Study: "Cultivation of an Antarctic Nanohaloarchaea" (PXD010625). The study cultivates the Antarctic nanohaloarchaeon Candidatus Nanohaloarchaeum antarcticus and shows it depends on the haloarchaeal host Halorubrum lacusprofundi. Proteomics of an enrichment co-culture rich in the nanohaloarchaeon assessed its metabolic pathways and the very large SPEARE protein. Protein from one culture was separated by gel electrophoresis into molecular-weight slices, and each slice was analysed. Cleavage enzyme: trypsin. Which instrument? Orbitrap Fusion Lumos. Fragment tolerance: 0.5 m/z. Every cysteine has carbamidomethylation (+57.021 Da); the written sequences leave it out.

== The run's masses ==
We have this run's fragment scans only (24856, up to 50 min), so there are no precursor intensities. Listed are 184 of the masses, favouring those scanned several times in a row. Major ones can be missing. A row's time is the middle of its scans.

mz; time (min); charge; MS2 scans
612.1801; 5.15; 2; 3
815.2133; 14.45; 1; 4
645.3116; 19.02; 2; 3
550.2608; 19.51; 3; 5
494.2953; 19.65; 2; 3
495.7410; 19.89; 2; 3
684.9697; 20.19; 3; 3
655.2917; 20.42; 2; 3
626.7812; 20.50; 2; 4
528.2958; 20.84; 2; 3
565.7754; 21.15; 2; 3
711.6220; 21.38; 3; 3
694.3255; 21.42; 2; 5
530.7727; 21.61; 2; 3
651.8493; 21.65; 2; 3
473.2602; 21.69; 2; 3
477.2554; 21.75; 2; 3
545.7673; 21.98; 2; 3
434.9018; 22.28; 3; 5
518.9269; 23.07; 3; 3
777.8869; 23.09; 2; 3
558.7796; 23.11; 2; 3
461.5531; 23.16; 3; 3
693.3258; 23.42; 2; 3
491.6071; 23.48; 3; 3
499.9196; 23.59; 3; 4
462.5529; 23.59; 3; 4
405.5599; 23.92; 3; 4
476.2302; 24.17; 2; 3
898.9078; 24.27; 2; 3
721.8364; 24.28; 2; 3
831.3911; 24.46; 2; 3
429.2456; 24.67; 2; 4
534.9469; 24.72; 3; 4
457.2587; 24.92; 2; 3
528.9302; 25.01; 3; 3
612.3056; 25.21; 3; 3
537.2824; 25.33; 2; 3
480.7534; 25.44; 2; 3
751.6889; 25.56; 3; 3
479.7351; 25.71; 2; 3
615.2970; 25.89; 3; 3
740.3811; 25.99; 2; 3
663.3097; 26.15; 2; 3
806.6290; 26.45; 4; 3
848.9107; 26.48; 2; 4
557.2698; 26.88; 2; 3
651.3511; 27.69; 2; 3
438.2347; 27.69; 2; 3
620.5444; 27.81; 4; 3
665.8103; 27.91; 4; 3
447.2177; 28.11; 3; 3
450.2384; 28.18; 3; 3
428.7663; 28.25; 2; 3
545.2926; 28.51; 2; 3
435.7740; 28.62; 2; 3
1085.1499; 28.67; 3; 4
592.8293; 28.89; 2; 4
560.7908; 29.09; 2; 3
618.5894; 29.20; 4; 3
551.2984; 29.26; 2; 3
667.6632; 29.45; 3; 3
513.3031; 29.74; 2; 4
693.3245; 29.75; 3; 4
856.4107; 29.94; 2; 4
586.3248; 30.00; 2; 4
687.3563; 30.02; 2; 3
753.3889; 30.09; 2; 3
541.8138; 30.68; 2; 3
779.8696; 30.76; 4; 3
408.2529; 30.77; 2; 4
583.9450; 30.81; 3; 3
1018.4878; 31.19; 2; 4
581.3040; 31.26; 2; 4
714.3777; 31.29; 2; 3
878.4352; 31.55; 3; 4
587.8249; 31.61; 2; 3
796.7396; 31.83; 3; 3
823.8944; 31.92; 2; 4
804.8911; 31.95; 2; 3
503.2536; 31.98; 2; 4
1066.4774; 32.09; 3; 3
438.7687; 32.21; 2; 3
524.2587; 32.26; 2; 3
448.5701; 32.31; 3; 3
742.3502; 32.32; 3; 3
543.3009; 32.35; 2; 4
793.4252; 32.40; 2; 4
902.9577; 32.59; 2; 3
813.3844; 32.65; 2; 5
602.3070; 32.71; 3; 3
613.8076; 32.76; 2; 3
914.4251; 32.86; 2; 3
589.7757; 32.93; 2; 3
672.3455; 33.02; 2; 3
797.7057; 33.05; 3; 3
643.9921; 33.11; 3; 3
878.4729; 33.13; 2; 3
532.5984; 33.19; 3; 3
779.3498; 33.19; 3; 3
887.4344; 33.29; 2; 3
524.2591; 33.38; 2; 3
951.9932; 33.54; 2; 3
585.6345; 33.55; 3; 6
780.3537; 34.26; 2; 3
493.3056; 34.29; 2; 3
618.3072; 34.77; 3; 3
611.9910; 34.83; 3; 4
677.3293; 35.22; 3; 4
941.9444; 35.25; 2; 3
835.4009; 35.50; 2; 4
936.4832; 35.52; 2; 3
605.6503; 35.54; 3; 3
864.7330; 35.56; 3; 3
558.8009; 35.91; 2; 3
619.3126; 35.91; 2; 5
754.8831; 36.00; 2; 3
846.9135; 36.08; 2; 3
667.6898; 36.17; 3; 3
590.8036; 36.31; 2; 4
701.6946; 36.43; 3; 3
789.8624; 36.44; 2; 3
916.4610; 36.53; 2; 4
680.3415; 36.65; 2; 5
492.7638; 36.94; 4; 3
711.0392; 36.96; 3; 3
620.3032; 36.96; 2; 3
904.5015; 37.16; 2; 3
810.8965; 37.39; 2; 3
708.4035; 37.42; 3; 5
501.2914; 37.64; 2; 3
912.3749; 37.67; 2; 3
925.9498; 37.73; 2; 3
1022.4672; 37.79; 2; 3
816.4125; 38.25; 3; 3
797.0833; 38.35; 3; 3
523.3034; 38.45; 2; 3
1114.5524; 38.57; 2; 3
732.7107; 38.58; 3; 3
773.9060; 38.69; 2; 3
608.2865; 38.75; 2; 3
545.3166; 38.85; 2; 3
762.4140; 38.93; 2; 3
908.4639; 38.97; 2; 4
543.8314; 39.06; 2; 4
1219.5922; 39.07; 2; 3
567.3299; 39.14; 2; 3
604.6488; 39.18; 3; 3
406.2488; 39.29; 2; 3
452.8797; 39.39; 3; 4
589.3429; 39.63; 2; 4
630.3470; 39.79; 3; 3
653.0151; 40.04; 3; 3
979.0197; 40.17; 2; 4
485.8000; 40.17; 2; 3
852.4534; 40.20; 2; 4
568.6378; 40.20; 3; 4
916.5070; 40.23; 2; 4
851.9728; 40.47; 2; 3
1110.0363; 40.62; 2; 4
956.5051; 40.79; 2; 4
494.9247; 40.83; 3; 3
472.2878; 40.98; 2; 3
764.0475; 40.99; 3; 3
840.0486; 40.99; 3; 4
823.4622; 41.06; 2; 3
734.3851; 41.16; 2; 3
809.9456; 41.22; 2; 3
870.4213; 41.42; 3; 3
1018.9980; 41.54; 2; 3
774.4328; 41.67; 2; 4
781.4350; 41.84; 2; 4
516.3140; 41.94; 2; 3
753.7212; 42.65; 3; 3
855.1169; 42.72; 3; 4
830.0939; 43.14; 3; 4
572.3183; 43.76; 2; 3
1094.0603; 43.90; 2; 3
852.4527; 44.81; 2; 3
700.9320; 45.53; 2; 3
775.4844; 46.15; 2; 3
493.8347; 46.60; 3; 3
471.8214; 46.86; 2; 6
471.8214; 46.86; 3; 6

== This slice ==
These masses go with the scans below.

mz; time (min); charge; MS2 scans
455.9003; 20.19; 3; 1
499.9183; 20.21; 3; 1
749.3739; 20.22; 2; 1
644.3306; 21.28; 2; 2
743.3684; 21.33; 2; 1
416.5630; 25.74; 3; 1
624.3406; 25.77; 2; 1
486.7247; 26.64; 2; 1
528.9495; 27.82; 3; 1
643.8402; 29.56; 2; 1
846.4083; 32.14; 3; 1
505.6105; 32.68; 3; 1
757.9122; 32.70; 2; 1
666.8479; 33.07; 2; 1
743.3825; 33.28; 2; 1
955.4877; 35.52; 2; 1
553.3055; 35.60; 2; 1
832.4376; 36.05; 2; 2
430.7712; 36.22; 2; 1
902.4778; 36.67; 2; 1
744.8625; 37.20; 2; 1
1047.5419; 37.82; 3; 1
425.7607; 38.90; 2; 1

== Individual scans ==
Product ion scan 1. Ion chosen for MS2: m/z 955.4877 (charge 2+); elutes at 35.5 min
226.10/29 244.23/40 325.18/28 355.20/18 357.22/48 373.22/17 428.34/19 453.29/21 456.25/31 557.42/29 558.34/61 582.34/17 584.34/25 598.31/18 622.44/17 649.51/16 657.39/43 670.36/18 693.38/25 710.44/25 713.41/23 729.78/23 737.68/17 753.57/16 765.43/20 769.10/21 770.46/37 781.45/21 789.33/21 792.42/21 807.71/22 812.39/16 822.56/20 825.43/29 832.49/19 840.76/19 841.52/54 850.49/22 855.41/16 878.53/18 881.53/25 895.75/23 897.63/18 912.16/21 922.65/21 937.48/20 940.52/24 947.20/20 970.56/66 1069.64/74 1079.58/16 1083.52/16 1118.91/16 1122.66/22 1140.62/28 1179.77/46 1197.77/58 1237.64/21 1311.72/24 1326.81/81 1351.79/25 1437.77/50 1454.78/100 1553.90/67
Peptide call: MPQVQEQVEALVGQEPK - confident, 99%
Peak identities:
1454.78: y13
1326.81: y12
1069.64: y10
1553.90: y14
970.56: y9
558.34: y5
1197.77: y11
841.52: y8
1437.77: y13-NH3
357.22: b3
657.39: y6
244.23: y2
770.46: y7
456.25: b4
1140.62: b10
584.34: b5
940.52: b8
713.41: b6
1122.66: b10-H2O
428.34: a4
355.20: y3-H2O
373.22: y3

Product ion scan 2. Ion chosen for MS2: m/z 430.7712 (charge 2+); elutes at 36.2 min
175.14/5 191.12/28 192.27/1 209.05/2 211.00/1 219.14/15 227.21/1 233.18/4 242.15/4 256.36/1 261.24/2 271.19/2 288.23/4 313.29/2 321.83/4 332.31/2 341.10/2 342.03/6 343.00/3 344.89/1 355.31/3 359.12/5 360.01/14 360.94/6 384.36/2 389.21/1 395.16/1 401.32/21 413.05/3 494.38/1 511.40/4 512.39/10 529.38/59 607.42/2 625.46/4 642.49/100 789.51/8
Peptide call: AFLQLLR - confident, 99%
Peak identities:
642.49: y5
529.38: y4
191.12: a2
401.32: y3
219.14: b2
512.39: y4-NH3
789.51: y6
175.14: y1
288.23: y2
625.46: y5-NH3
321.83: y5++
511.40: y4-H2O

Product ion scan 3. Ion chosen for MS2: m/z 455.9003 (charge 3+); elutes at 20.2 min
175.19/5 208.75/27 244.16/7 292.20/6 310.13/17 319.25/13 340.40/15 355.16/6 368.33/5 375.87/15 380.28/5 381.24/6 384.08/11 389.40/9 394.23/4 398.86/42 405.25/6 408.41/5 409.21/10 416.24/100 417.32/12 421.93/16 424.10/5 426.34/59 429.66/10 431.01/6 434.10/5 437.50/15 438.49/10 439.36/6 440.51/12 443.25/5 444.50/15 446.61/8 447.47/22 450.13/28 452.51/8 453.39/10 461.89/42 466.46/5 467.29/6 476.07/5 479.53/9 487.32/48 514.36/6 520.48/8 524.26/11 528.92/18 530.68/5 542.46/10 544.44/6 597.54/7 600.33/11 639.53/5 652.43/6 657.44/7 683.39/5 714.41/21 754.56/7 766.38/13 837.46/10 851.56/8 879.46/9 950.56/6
Peptide call: GDHVDKGGIAPGSR - confident, 99%
Peak identities:
416.24: y4
487.32: y5
398.86: y12+++
450.13: p-H2O+++
208.75: y4++
714.41: y8
528.92: y11++
310.13: b3
421.93: y9++
766.38: b8
319.25: y3
417.32: y4 M+1
440.51: b9++
384.08: b8++
524.26: b5
600.33: y6
409.21: b4
479.53: y10++
879.46: b9
597.54: y12++
657.44: y7
950.56: b10
355.16: b7++
381.24: a4
652.43: b6
175.19: y1

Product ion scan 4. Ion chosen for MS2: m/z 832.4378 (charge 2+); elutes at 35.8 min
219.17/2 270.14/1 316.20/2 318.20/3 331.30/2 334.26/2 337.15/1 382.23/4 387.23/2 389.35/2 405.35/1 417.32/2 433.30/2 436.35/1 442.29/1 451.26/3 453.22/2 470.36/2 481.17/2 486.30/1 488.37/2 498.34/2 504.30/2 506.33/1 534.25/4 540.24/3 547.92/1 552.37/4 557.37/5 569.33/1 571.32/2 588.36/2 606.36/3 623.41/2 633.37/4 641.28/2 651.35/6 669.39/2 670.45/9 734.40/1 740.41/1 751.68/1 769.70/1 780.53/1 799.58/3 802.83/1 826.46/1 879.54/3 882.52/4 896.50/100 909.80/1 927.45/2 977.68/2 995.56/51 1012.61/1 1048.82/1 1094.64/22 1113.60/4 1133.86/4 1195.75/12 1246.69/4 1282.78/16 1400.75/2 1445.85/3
Peptide call: FAYSTVVPELPEGVR - confident, 99%
Peak identities:
896.50: y8
995.56: y9
1094.64: y10
1282.78: y12
1195.75: y11
670.45: y6
651.35: b6-H2O
557.37: y5
382.23: b3
552.37: b5-H2O
799.58: y7
879.54: y8-NH3
1445.85: y13
540.24: y5-NH3
451.26: b4-H2O
219.17: b2
331.30: y3
977.68: y9-H2O
669.39: b6

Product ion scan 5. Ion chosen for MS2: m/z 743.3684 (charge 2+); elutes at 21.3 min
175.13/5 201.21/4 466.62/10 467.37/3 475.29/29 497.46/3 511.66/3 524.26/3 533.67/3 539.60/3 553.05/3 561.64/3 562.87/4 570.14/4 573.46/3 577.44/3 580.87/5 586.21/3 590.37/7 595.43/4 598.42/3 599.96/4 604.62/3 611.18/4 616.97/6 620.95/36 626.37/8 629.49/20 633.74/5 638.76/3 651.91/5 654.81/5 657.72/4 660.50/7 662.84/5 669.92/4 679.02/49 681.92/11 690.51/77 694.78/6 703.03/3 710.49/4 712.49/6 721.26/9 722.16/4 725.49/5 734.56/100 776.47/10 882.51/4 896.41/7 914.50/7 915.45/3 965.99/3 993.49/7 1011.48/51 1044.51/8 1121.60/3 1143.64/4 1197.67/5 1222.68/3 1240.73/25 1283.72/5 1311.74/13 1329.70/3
Peptide call: EVPVERGEDQTAR - confident, 99%
Peak identities:
734.56: p-H2O++
1011.48: b9
679.02: y12++
620.95: b11++
475.29: y4
1240.73: b11 or y11-NH3
629.49: y11++
1311.74: b12
466.62: y8++
776.47: y7
1044.51: y9-NH3
896.41: b8
914.50: y8-H2O
993.49: b9-H2O
590.37: y5
175.13: y1
1283.72: a12
580.87: y10++
710.49: b6
201.21: a2
1143.64: y10-NH3
1222.68: b11-H2O
573.46: y5-NH3
1121.60: b10-H2O

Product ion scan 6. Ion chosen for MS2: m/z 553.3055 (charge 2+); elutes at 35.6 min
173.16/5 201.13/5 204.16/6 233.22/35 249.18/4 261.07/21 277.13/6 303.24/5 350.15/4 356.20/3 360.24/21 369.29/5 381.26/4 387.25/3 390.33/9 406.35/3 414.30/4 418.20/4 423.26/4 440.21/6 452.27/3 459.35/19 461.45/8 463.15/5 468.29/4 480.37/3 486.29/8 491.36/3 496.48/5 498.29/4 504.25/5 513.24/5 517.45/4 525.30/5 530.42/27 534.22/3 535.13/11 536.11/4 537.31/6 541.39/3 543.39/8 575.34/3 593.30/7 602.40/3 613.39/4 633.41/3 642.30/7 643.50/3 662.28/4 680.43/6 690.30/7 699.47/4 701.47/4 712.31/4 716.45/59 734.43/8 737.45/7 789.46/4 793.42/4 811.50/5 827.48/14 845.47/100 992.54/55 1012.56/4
Peptide call: IFEWAVGVGK - confident, 99%
Peak identities:
845.47: y8
716.45: y7
992.54: y9
233.22: a2
530.42: y6
261.07: b2
360.24: y4
459.35: y5
827.48: y8-H2O
390.33: b3
204.16: y2
303.24: y3
699.47: y7-NH3
423.26: y8++

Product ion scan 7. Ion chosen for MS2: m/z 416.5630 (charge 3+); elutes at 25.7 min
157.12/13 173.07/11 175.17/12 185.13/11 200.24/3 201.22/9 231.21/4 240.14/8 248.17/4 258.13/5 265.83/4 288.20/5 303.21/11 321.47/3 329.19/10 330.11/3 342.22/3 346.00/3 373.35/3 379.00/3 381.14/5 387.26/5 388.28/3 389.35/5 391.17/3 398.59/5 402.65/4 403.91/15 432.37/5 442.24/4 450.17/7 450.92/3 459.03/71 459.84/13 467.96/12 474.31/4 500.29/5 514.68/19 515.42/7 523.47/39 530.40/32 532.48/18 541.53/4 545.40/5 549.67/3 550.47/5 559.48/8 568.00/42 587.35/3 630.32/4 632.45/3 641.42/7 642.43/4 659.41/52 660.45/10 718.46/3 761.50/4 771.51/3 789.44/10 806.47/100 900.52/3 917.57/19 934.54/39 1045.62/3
Peptide call: IAEQFENIKR - confident, 99%
Peak identities:
806.47: y6
459.03: y7-H2O++
659.41: y5
568.00: y9++
523.47: y8-H2O++
934.54: y7
530.40: y4
917.57: y7-NH3 or a8
532.48: y8++
403.91: y6++
157.12: a2 or y1-H2O
175.17: y1
467.96: y7++
303.21: y2
185.13: b2
789.44: y6-NH3
660.45: y5 M+1
641.42: y5-H2O
442.24: b4
718.46: b6

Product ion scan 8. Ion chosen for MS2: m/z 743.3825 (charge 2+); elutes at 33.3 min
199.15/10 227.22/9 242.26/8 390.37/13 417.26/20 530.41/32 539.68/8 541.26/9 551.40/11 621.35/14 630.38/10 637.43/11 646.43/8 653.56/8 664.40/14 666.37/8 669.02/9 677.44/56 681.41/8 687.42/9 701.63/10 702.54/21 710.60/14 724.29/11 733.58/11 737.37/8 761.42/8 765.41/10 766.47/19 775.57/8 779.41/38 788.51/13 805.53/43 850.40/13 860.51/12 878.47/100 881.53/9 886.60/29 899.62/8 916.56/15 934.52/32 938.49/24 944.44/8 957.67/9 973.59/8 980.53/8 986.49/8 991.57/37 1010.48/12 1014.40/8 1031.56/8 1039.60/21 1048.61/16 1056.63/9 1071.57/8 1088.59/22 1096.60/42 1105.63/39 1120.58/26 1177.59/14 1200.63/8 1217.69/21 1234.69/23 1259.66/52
Peptide call: ILYGTGDETITFR - confident, 98%
Peak identities:
1259.66: y11
1096.60: y10
530.41: b5-H2O
938.49: y8
1039.60: y9
766.47: y6
390.37: b3
637.43: y5
199.15: a2
630.38: y11++
881.53: y7
227.22: b2

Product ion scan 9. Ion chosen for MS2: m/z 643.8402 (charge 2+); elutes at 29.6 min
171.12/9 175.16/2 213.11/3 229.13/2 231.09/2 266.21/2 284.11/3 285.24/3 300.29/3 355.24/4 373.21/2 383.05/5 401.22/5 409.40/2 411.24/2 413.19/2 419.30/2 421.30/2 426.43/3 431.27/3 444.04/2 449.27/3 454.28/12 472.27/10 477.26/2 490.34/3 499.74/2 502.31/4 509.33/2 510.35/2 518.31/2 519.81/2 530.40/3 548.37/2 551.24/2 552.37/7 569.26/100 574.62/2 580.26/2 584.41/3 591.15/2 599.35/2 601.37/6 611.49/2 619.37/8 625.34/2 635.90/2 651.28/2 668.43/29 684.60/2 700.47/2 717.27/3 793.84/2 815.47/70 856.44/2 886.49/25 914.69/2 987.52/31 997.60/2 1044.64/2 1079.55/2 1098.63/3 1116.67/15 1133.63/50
Peptide call: AVETAFVPPAER - confident, 99%
Peak identities:
569.26: y5
815.47: y7
987.52: y9
668.43: y6
886.49: y8
1116.67: y10
454.28: b5-H2O or y4-H2O
472.27: b5 or y4
171.12: b2
619.37: b6
552.37: y5-NH3
601.37: b6-H2O
401.22: b4
1098.63: y10-H2O
300.29: b3
651.28: y6-NH3
175.16: y1

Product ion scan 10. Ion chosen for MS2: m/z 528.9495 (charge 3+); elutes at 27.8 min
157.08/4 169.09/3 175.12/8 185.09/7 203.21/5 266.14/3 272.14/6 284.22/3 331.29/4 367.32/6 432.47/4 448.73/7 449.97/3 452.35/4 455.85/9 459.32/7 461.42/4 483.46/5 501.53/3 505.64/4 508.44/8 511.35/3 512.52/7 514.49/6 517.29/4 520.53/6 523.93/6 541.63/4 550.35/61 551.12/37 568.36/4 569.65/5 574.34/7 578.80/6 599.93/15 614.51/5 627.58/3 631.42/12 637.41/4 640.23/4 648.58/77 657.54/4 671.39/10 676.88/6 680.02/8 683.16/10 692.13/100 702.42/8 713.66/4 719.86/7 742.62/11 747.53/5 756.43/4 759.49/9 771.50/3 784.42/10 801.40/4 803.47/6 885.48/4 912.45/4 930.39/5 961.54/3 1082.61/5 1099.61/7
Peptide call: TTSPVPVLTDNERR - confident, 99%
Peak identities:
692.13: y12++
648.58: y11++
550.35: y9++
599.93: y10++
742.62: y13++
683.16: y12-H2O++
671.39: y5-H2O
455.85: y12-H2O+++
185.09: b2-H2O
574.34: y4
1099.61: y9
272.14: b3-H2O
203.21: b2
452.35: y7++
331.29: y2

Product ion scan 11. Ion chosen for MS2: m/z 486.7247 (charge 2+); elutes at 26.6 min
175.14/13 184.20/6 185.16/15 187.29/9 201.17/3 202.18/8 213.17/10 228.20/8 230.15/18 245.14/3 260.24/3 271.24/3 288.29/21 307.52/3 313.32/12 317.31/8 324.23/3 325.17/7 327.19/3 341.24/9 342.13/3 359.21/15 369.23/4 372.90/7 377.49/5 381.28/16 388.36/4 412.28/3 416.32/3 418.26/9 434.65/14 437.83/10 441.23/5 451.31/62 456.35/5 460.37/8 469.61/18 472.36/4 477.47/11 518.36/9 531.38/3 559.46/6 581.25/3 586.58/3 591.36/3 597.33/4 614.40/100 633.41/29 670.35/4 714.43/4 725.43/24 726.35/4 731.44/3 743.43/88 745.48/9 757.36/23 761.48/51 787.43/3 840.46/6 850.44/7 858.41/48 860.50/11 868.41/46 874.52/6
Peptide call: NDEYYLR - confident, 99%
Peak identities:
614.40: y4
743.43: y5
451.31: y3
858.41: y6
725.43: y5-H2O
288.29: y2
230.15: b2
359.21: b3
175.14: y1
213.17: b2-NH3
341.24: b3-H2O
202.18: a2
840.46: y6-H2O
597.33: y4-NH3
271.24: y2-NH3

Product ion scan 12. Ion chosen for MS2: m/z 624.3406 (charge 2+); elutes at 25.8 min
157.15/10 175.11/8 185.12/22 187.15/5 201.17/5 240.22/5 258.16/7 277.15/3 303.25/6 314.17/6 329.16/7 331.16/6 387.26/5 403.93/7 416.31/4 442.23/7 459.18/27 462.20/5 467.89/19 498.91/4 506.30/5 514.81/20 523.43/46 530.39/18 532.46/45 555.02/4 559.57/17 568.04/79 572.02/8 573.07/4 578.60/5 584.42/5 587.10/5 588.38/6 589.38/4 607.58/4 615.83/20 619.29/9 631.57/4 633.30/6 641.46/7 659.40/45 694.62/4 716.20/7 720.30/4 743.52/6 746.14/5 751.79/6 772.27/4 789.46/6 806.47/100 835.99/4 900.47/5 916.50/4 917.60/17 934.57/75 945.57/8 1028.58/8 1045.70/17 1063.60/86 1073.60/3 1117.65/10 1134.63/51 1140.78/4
Same neutral mass as scan 7, in a different charge state and at about the same time. Recurring here: that scan's y4, y5, y6, y6++, y7, y7++, y8++ and y9++.
Peptide call: IAEQFENIKR - confident, 99%
Peak identities:
806.47: y6
1063.60: y8
568.04: y9++
934.57: y7
1134.63: y9
523.43: y8-H2O++
532.46: y8++
659.40: y5
185.12: b2
467.89: y7++
530.39: y4
917.60: y7-NH3 or a8
157.15: a2 or y1-H2O
1117.65: y9-NH3
175.11: y1
945.57: b8
442.23: b4
641.46: y5-H2O
403.93: y6++
303.25: y2
314.17: b3
789.46: y6-NH3
416.31: y3
916.50: y7-H2O
589.38: b5
1073.60: b9

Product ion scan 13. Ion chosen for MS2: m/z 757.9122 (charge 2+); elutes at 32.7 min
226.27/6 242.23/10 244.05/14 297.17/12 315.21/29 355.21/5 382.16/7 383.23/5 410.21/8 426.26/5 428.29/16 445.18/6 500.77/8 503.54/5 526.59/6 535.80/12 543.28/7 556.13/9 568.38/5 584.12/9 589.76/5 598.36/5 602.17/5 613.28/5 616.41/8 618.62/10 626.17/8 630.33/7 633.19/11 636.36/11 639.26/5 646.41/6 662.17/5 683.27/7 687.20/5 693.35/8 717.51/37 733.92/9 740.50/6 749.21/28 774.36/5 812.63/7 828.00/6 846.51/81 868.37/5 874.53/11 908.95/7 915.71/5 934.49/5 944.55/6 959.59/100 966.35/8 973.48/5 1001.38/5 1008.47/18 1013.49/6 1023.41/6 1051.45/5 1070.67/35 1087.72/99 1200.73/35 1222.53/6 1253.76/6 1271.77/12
Peptide call: ENALQLEVDSLKR - confident, 99%
Peak identities:
959.59: y8
1087.72: y9
846.51: y7
717.51: y6
1070.67: y9-NH3
1200.73: y10
315.21: b3
749.21: p-H2O++
428.29: b4
244.05: b2
297.17: b3-H2O
1271.77: y11
636.36: y11++
556.13: b5
410.21: b4-H2O
1253.76: y11-H2O

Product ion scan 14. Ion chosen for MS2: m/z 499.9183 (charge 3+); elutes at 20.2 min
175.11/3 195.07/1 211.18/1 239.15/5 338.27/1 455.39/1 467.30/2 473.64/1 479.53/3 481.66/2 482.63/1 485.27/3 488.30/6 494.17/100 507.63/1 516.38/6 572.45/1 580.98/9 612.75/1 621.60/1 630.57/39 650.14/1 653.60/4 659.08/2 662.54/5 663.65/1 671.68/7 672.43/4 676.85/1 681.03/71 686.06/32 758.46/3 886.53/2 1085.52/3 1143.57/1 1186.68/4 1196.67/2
Peptide call: HTVEQQSERLDR - probable, 90%
Peak identities:
494.17: p-H2O+++
681.03: y11++
630.57: y10++
580.98: y9++
516.38: y8++
662.54: b11++
239.15: b2
653.60: b11-H2O++
175.11: y1
758.46: y6-NH3

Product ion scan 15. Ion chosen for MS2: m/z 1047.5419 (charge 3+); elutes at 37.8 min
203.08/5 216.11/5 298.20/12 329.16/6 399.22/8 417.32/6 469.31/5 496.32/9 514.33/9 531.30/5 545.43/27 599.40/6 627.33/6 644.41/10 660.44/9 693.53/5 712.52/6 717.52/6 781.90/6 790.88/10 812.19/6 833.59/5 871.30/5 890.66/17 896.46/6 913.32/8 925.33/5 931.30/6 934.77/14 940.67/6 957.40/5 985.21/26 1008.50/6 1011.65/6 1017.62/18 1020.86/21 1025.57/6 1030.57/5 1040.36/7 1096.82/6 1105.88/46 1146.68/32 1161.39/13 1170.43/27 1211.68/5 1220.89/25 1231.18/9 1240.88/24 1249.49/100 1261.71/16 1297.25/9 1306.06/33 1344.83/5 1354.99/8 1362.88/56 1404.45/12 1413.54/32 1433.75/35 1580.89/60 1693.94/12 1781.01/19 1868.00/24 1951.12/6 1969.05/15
Peptide call: TTITNLGTELGATSSIFATDEKTKDWLAR - confident, 99%
Peak identities:
1249.49: y23++
1580.89: y13
1362.88: y25++ or y11
1105.88: y20++
1433.75: y12
1306.06: y24++
1146.68: y9
1413.54: y26++
545.43: y4
1170.43: y21++
985.21: y17++
1220.89: y22++
1868.00: y16
1020.86: y18++
1781.01: y15
1017.62: y8
1261.71: y10
1969.05: y17
934.77: y16++
1161.39: y21-H2O++
1693.94: y14
1404.45: y26-H2O++
298.20: b3-H2O
644.41: b6
790.88: y13++
660.44: y5
514.33: b5-NH3
399.22: b4-H2O
717.52: y12++
627.33: b6-NH3
940.67: b19++
1951.12: y17-H2O
417.32: b4
1096.82: y20-H2O++
1011.65: y18-H2O++
1211.68: y22-H2O++
1344.83: y11-H2O
531.30: b5
203.08: b2

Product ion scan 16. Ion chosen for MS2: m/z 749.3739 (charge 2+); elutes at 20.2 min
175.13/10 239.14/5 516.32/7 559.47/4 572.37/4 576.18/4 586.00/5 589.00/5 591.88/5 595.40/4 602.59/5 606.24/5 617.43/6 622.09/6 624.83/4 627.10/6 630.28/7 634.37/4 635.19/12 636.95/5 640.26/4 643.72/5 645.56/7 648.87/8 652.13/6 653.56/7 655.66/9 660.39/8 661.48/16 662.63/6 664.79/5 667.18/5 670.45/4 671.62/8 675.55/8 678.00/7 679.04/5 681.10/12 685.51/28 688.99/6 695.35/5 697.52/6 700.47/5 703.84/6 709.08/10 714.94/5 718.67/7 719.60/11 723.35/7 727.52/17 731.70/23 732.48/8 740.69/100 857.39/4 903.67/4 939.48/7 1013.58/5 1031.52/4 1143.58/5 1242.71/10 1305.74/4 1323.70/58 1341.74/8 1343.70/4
Same neutral mass as scan 14, in a different charge state and at about the same time. The peaks in common include scan 14's b2, y1, y8++, y10++ and y11++.
Peptide call: HTVEQQSERLDR - confident, 99%
Peak identities:
740.69: p-H2O++
1323.70: b11
681.10: y11++
175.13: y1
1242.71: y10-NH3
516.32: y8++
630.28: y10++
939.48: b8
723.35: b6
1143.58: y9-NH3
239.14: b2
695.35: a6
1013.58: y8-H2O
595.40: b5
1305.74: b11-H2O
559.47: y4
1031.52: y8
1343.70: y11-NH3
670.45: y5-H2O

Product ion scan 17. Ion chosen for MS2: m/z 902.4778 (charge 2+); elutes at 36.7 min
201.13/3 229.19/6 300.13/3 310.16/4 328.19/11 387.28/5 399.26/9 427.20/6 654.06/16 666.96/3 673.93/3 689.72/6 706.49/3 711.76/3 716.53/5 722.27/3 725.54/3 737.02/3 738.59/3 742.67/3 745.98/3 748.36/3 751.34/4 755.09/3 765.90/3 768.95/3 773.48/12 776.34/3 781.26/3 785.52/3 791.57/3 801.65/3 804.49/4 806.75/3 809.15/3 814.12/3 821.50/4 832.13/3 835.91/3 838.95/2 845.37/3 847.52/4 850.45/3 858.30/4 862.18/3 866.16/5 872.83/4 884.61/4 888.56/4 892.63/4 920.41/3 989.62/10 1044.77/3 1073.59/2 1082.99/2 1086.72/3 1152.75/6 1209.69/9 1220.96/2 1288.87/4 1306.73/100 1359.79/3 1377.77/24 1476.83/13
Peptide call: EVVVAPGYTDSALDVLR - confident, 99%
Peak identities:
1306.73: y12
1377.77: y13
654.06: y12++
1476.83: y14
773.48: y7
328.19: b3
989.62: y9
1209.69: y11
399.26: a4
1152.75: y10
229.19: b2
427.20: b4
387.28: y3
310.16: b3-H2O
1359.79: y13-H2O
201.13: a2

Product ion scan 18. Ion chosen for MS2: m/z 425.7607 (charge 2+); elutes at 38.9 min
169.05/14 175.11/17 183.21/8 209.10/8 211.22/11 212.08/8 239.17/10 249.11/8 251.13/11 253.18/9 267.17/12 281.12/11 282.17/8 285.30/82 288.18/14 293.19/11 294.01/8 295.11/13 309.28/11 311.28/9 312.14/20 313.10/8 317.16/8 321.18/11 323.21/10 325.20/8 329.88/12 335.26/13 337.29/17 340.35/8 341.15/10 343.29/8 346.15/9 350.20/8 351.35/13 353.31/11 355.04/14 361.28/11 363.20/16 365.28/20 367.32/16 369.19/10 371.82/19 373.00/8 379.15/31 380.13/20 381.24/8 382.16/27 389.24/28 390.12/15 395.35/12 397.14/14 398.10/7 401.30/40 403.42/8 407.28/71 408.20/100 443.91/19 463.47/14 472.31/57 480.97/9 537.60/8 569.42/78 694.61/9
Peptide call: (pyro)-QGLPALLR - probable, 90%
Peak identities:
285.30: y5++
569.42: y5
472.31: y4
401.30: y3
379.15: b4
175.11: y1
169.05: b2
288.18: y2
282.17: b3

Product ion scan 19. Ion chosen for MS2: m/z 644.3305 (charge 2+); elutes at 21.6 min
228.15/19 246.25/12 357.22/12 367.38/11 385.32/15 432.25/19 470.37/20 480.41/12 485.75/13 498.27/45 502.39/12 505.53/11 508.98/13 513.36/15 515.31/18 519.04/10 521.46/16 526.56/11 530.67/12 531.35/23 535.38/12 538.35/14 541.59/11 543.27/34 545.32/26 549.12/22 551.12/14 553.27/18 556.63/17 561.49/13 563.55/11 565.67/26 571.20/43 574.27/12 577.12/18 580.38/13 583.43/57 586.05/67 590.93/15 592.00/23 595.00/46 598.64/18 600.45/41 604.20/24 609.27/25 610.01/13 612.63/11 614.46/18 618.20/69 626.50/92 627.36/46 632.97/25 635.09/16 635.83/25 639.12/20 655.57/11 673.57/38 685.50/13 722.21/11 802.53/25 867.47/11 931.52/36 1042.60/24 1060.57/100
Peptide call: VQEEEKLGEAR - confident, 99%
Peak identities:
1060.57: y9
595.00: y10++
673.57: y6
931.52: y8
545.32: y5
802.53: y7
1042.60: b9
228.15: b2
432.25: y4
357.22: b3
246.25: y2

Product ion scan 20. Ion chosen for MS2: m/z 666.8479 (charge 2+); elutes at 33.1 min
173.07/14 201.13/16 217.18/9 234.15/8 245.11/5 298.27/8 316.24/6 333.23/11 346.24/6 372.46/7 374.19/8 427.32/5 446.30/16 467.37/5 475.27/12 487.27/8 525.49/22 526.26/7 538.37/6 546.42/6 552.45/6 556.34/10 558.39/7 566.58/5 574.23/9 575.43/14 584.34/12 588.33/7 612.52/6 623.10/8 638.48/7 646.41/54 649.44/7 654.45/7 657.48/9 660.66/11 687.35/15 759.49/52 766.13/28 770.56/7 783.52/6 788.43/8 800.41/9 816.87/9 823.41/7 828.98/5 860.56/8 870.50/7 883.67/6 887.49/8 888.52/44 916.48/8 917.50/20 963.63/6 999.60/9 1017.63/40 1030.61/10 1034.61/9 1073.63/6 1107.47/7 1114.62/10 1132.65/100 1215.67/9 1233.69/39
Peptide call: VTDEEIAEIVSK - confident, 99%
Peak identities:
1132.65: y10
646.41: y6
759.49: y7
888.52: y8
1017.63: y9
1233.69: y11
446.30: y4
201.13: b2
687.35: b6
575.43: y5
173.07: a2
333.23: y3
1114.62: y10-H2O
556.34: b5-H2O
217.18: y2-NH3
574.23: b5
999.60: y9-H2O
1215.67: y11-H2O
298.27: b3-H2O
234.15: y2
887.49: b8
870.50: y8-H2O
427.32: b4-H2O

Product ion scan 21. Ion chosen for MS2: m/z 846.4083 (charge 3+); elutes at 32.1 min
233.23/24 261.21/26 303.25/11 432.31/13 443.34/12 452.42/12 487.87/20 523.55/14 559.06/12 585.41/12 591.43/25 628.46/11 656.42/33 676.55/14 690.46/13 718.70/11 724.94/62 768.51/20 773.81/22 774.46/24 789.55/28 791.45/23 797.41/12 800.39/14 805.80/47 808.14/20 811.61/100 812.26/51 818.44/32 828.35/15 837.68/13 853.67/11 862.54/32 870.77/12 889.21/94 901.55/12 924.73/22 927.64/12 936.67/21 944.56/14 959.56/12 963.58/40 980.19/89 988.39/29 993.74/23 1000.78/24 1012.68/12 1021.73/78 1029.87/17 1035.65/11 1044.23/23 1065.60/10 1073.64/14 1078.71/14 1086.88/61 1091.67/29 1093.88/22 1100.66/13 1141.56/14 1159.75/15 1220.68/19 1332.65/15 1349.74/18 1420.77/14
Peptide call: QTATEAETAAAAAEEQTATVSEVTR picked at isotope +1 - probable, 90%
Peak identities:
963.58: y9
862.54: y8
1091.67: y10
591.43: y5
774.46: y7-NH3
791.45: y7
1220.68: y11
1349.74: y12
1332.65: y12-NH3
1420.77: y13
1073.64: y10-H2O
690.46: y6
559.06: b12++
585.41: b13-H2O++ or b6-NH3

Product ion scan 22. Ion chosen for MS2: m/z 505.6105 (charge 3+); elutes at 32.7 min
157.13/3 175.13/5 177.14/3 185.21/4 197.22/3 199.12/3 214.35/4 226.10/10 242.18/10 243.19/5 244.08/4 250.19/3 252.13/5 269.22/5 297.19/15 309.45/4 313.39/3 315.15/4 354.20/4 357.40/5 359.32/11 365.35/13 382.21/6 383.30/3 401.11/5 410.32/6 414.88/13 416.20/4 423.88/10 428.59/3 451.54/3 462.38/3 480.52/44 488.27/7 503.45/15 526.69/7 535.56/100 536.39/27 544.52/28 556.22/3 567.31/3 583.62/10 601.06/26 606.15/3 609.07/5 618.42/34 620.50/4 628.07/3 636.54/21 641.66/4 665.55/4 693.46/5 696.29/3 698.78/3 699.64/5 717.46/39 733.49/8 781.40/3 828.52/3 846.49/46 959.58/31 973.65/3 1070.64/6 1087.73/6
The same neutral mass as scan 13, at another charge and at about the same time. Recurring here: scan 13's b3, b5, y6, y7, y8, y9 and y11++.
Peptide call: ENALQLEVDSLKR - confident, 99%
Peak identities:
535.56: y9-H2O++
846.49: y7
480.52: y8++
717.46: y6
618.42: y5
959.58: y8
544.52: y9++
601.06: y10++
636.54: y11++
297.19: b3-H2O
503.45: y4
414.88: y7-H2O++
359.32: y6++
423.88: y7++
226.10: b2-H2O
1087.73: y9
1070.64: y9-NH3
410.32: b4-H2O
175.13: y1
693.46: y12++
315.15: b3
828.52: y7-H2O
556.22: b5
157.13: y1-H2O
781.40: b7-NH3

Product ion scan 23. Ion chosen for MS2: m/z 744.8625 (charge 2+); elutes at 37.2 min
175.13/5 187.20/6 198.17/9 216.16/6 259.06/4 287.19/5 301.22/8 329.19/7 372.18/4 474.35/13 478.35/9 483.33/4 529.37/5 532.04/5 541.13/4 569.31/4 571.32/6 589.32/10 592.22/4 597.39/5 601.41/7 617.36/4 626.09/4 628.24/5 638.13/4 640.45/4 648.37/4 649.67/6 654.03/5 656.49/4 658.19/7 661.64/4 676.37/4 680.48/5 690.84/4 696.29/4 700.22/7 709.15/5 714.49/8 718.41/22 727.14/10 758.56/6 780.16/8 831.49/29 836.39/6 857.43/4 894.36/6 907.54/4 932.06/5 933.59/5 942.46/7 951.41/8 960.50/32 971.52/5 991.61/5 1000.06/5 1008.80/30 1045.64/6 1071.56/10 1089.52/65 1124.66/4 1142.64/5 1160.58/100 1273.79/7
Peptide call: GSAIAEELEDAIDR - confident, 99%
Peak identities:
1160.58: y10
1089.52: y9
960.50: y8
831.49: y7
718.41: y6
474.35: y4
589.32: y5
1071.56: y9-H2O
198.17: b3-H2O
301.22: a4
1273.79: y11
942.46: y8-H2O
329.19: b4
216.16: b3
571.32: y5-H2O
1142.64: y10-H2O
529.37: b6
175.13: y1
640.45: b7-H2O
372.18: a5

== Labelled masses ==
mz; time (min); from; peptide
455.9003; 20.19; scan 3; GDHVDKGGIAPGSR
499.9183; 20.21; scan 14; HTVEQQSERLDR
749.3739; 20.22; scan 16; HTVEQQSERLDR
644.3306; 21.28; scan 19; VQEEEKLGEAR
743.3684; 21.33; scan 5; EVPVERGEDQTAR
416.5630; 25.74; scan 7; IAEQFENIKR
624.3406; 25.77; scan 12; IAEQFENIKR
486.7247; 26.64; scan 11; NDEYYLR
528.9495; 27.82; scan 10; TTSPVPVLTDNERR
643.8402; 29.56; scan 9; AVETAFVPPAER
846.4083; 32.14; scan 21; QTATEAETAAAAAEEQTATVSEVTR picked at isotope +1
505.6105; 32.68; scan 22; ENALQLEVDSLKR
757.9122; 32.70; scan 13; ENALQLEVDSLKR
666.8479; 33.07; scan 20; VTDEEIAEIVSK
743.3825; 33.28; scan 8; ILYGTGDETITFR
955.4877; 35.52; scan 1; MPQVQEQVEALVGQEPK
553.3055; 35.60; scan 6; IFEWAVGVGK
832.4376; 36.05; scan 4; FAYSTVVPELPEGVR
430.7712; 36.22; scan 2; AFLQLLR
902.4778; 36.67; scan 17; EVVVAPGYTDSALDVLR
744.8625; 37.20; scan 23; GSAIAEELEDAIDR
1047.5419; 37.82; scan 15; TTITNLGTELGATSSIFATDEKTKDWLAR
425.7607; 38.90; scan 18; (pyro)-QGLPALLR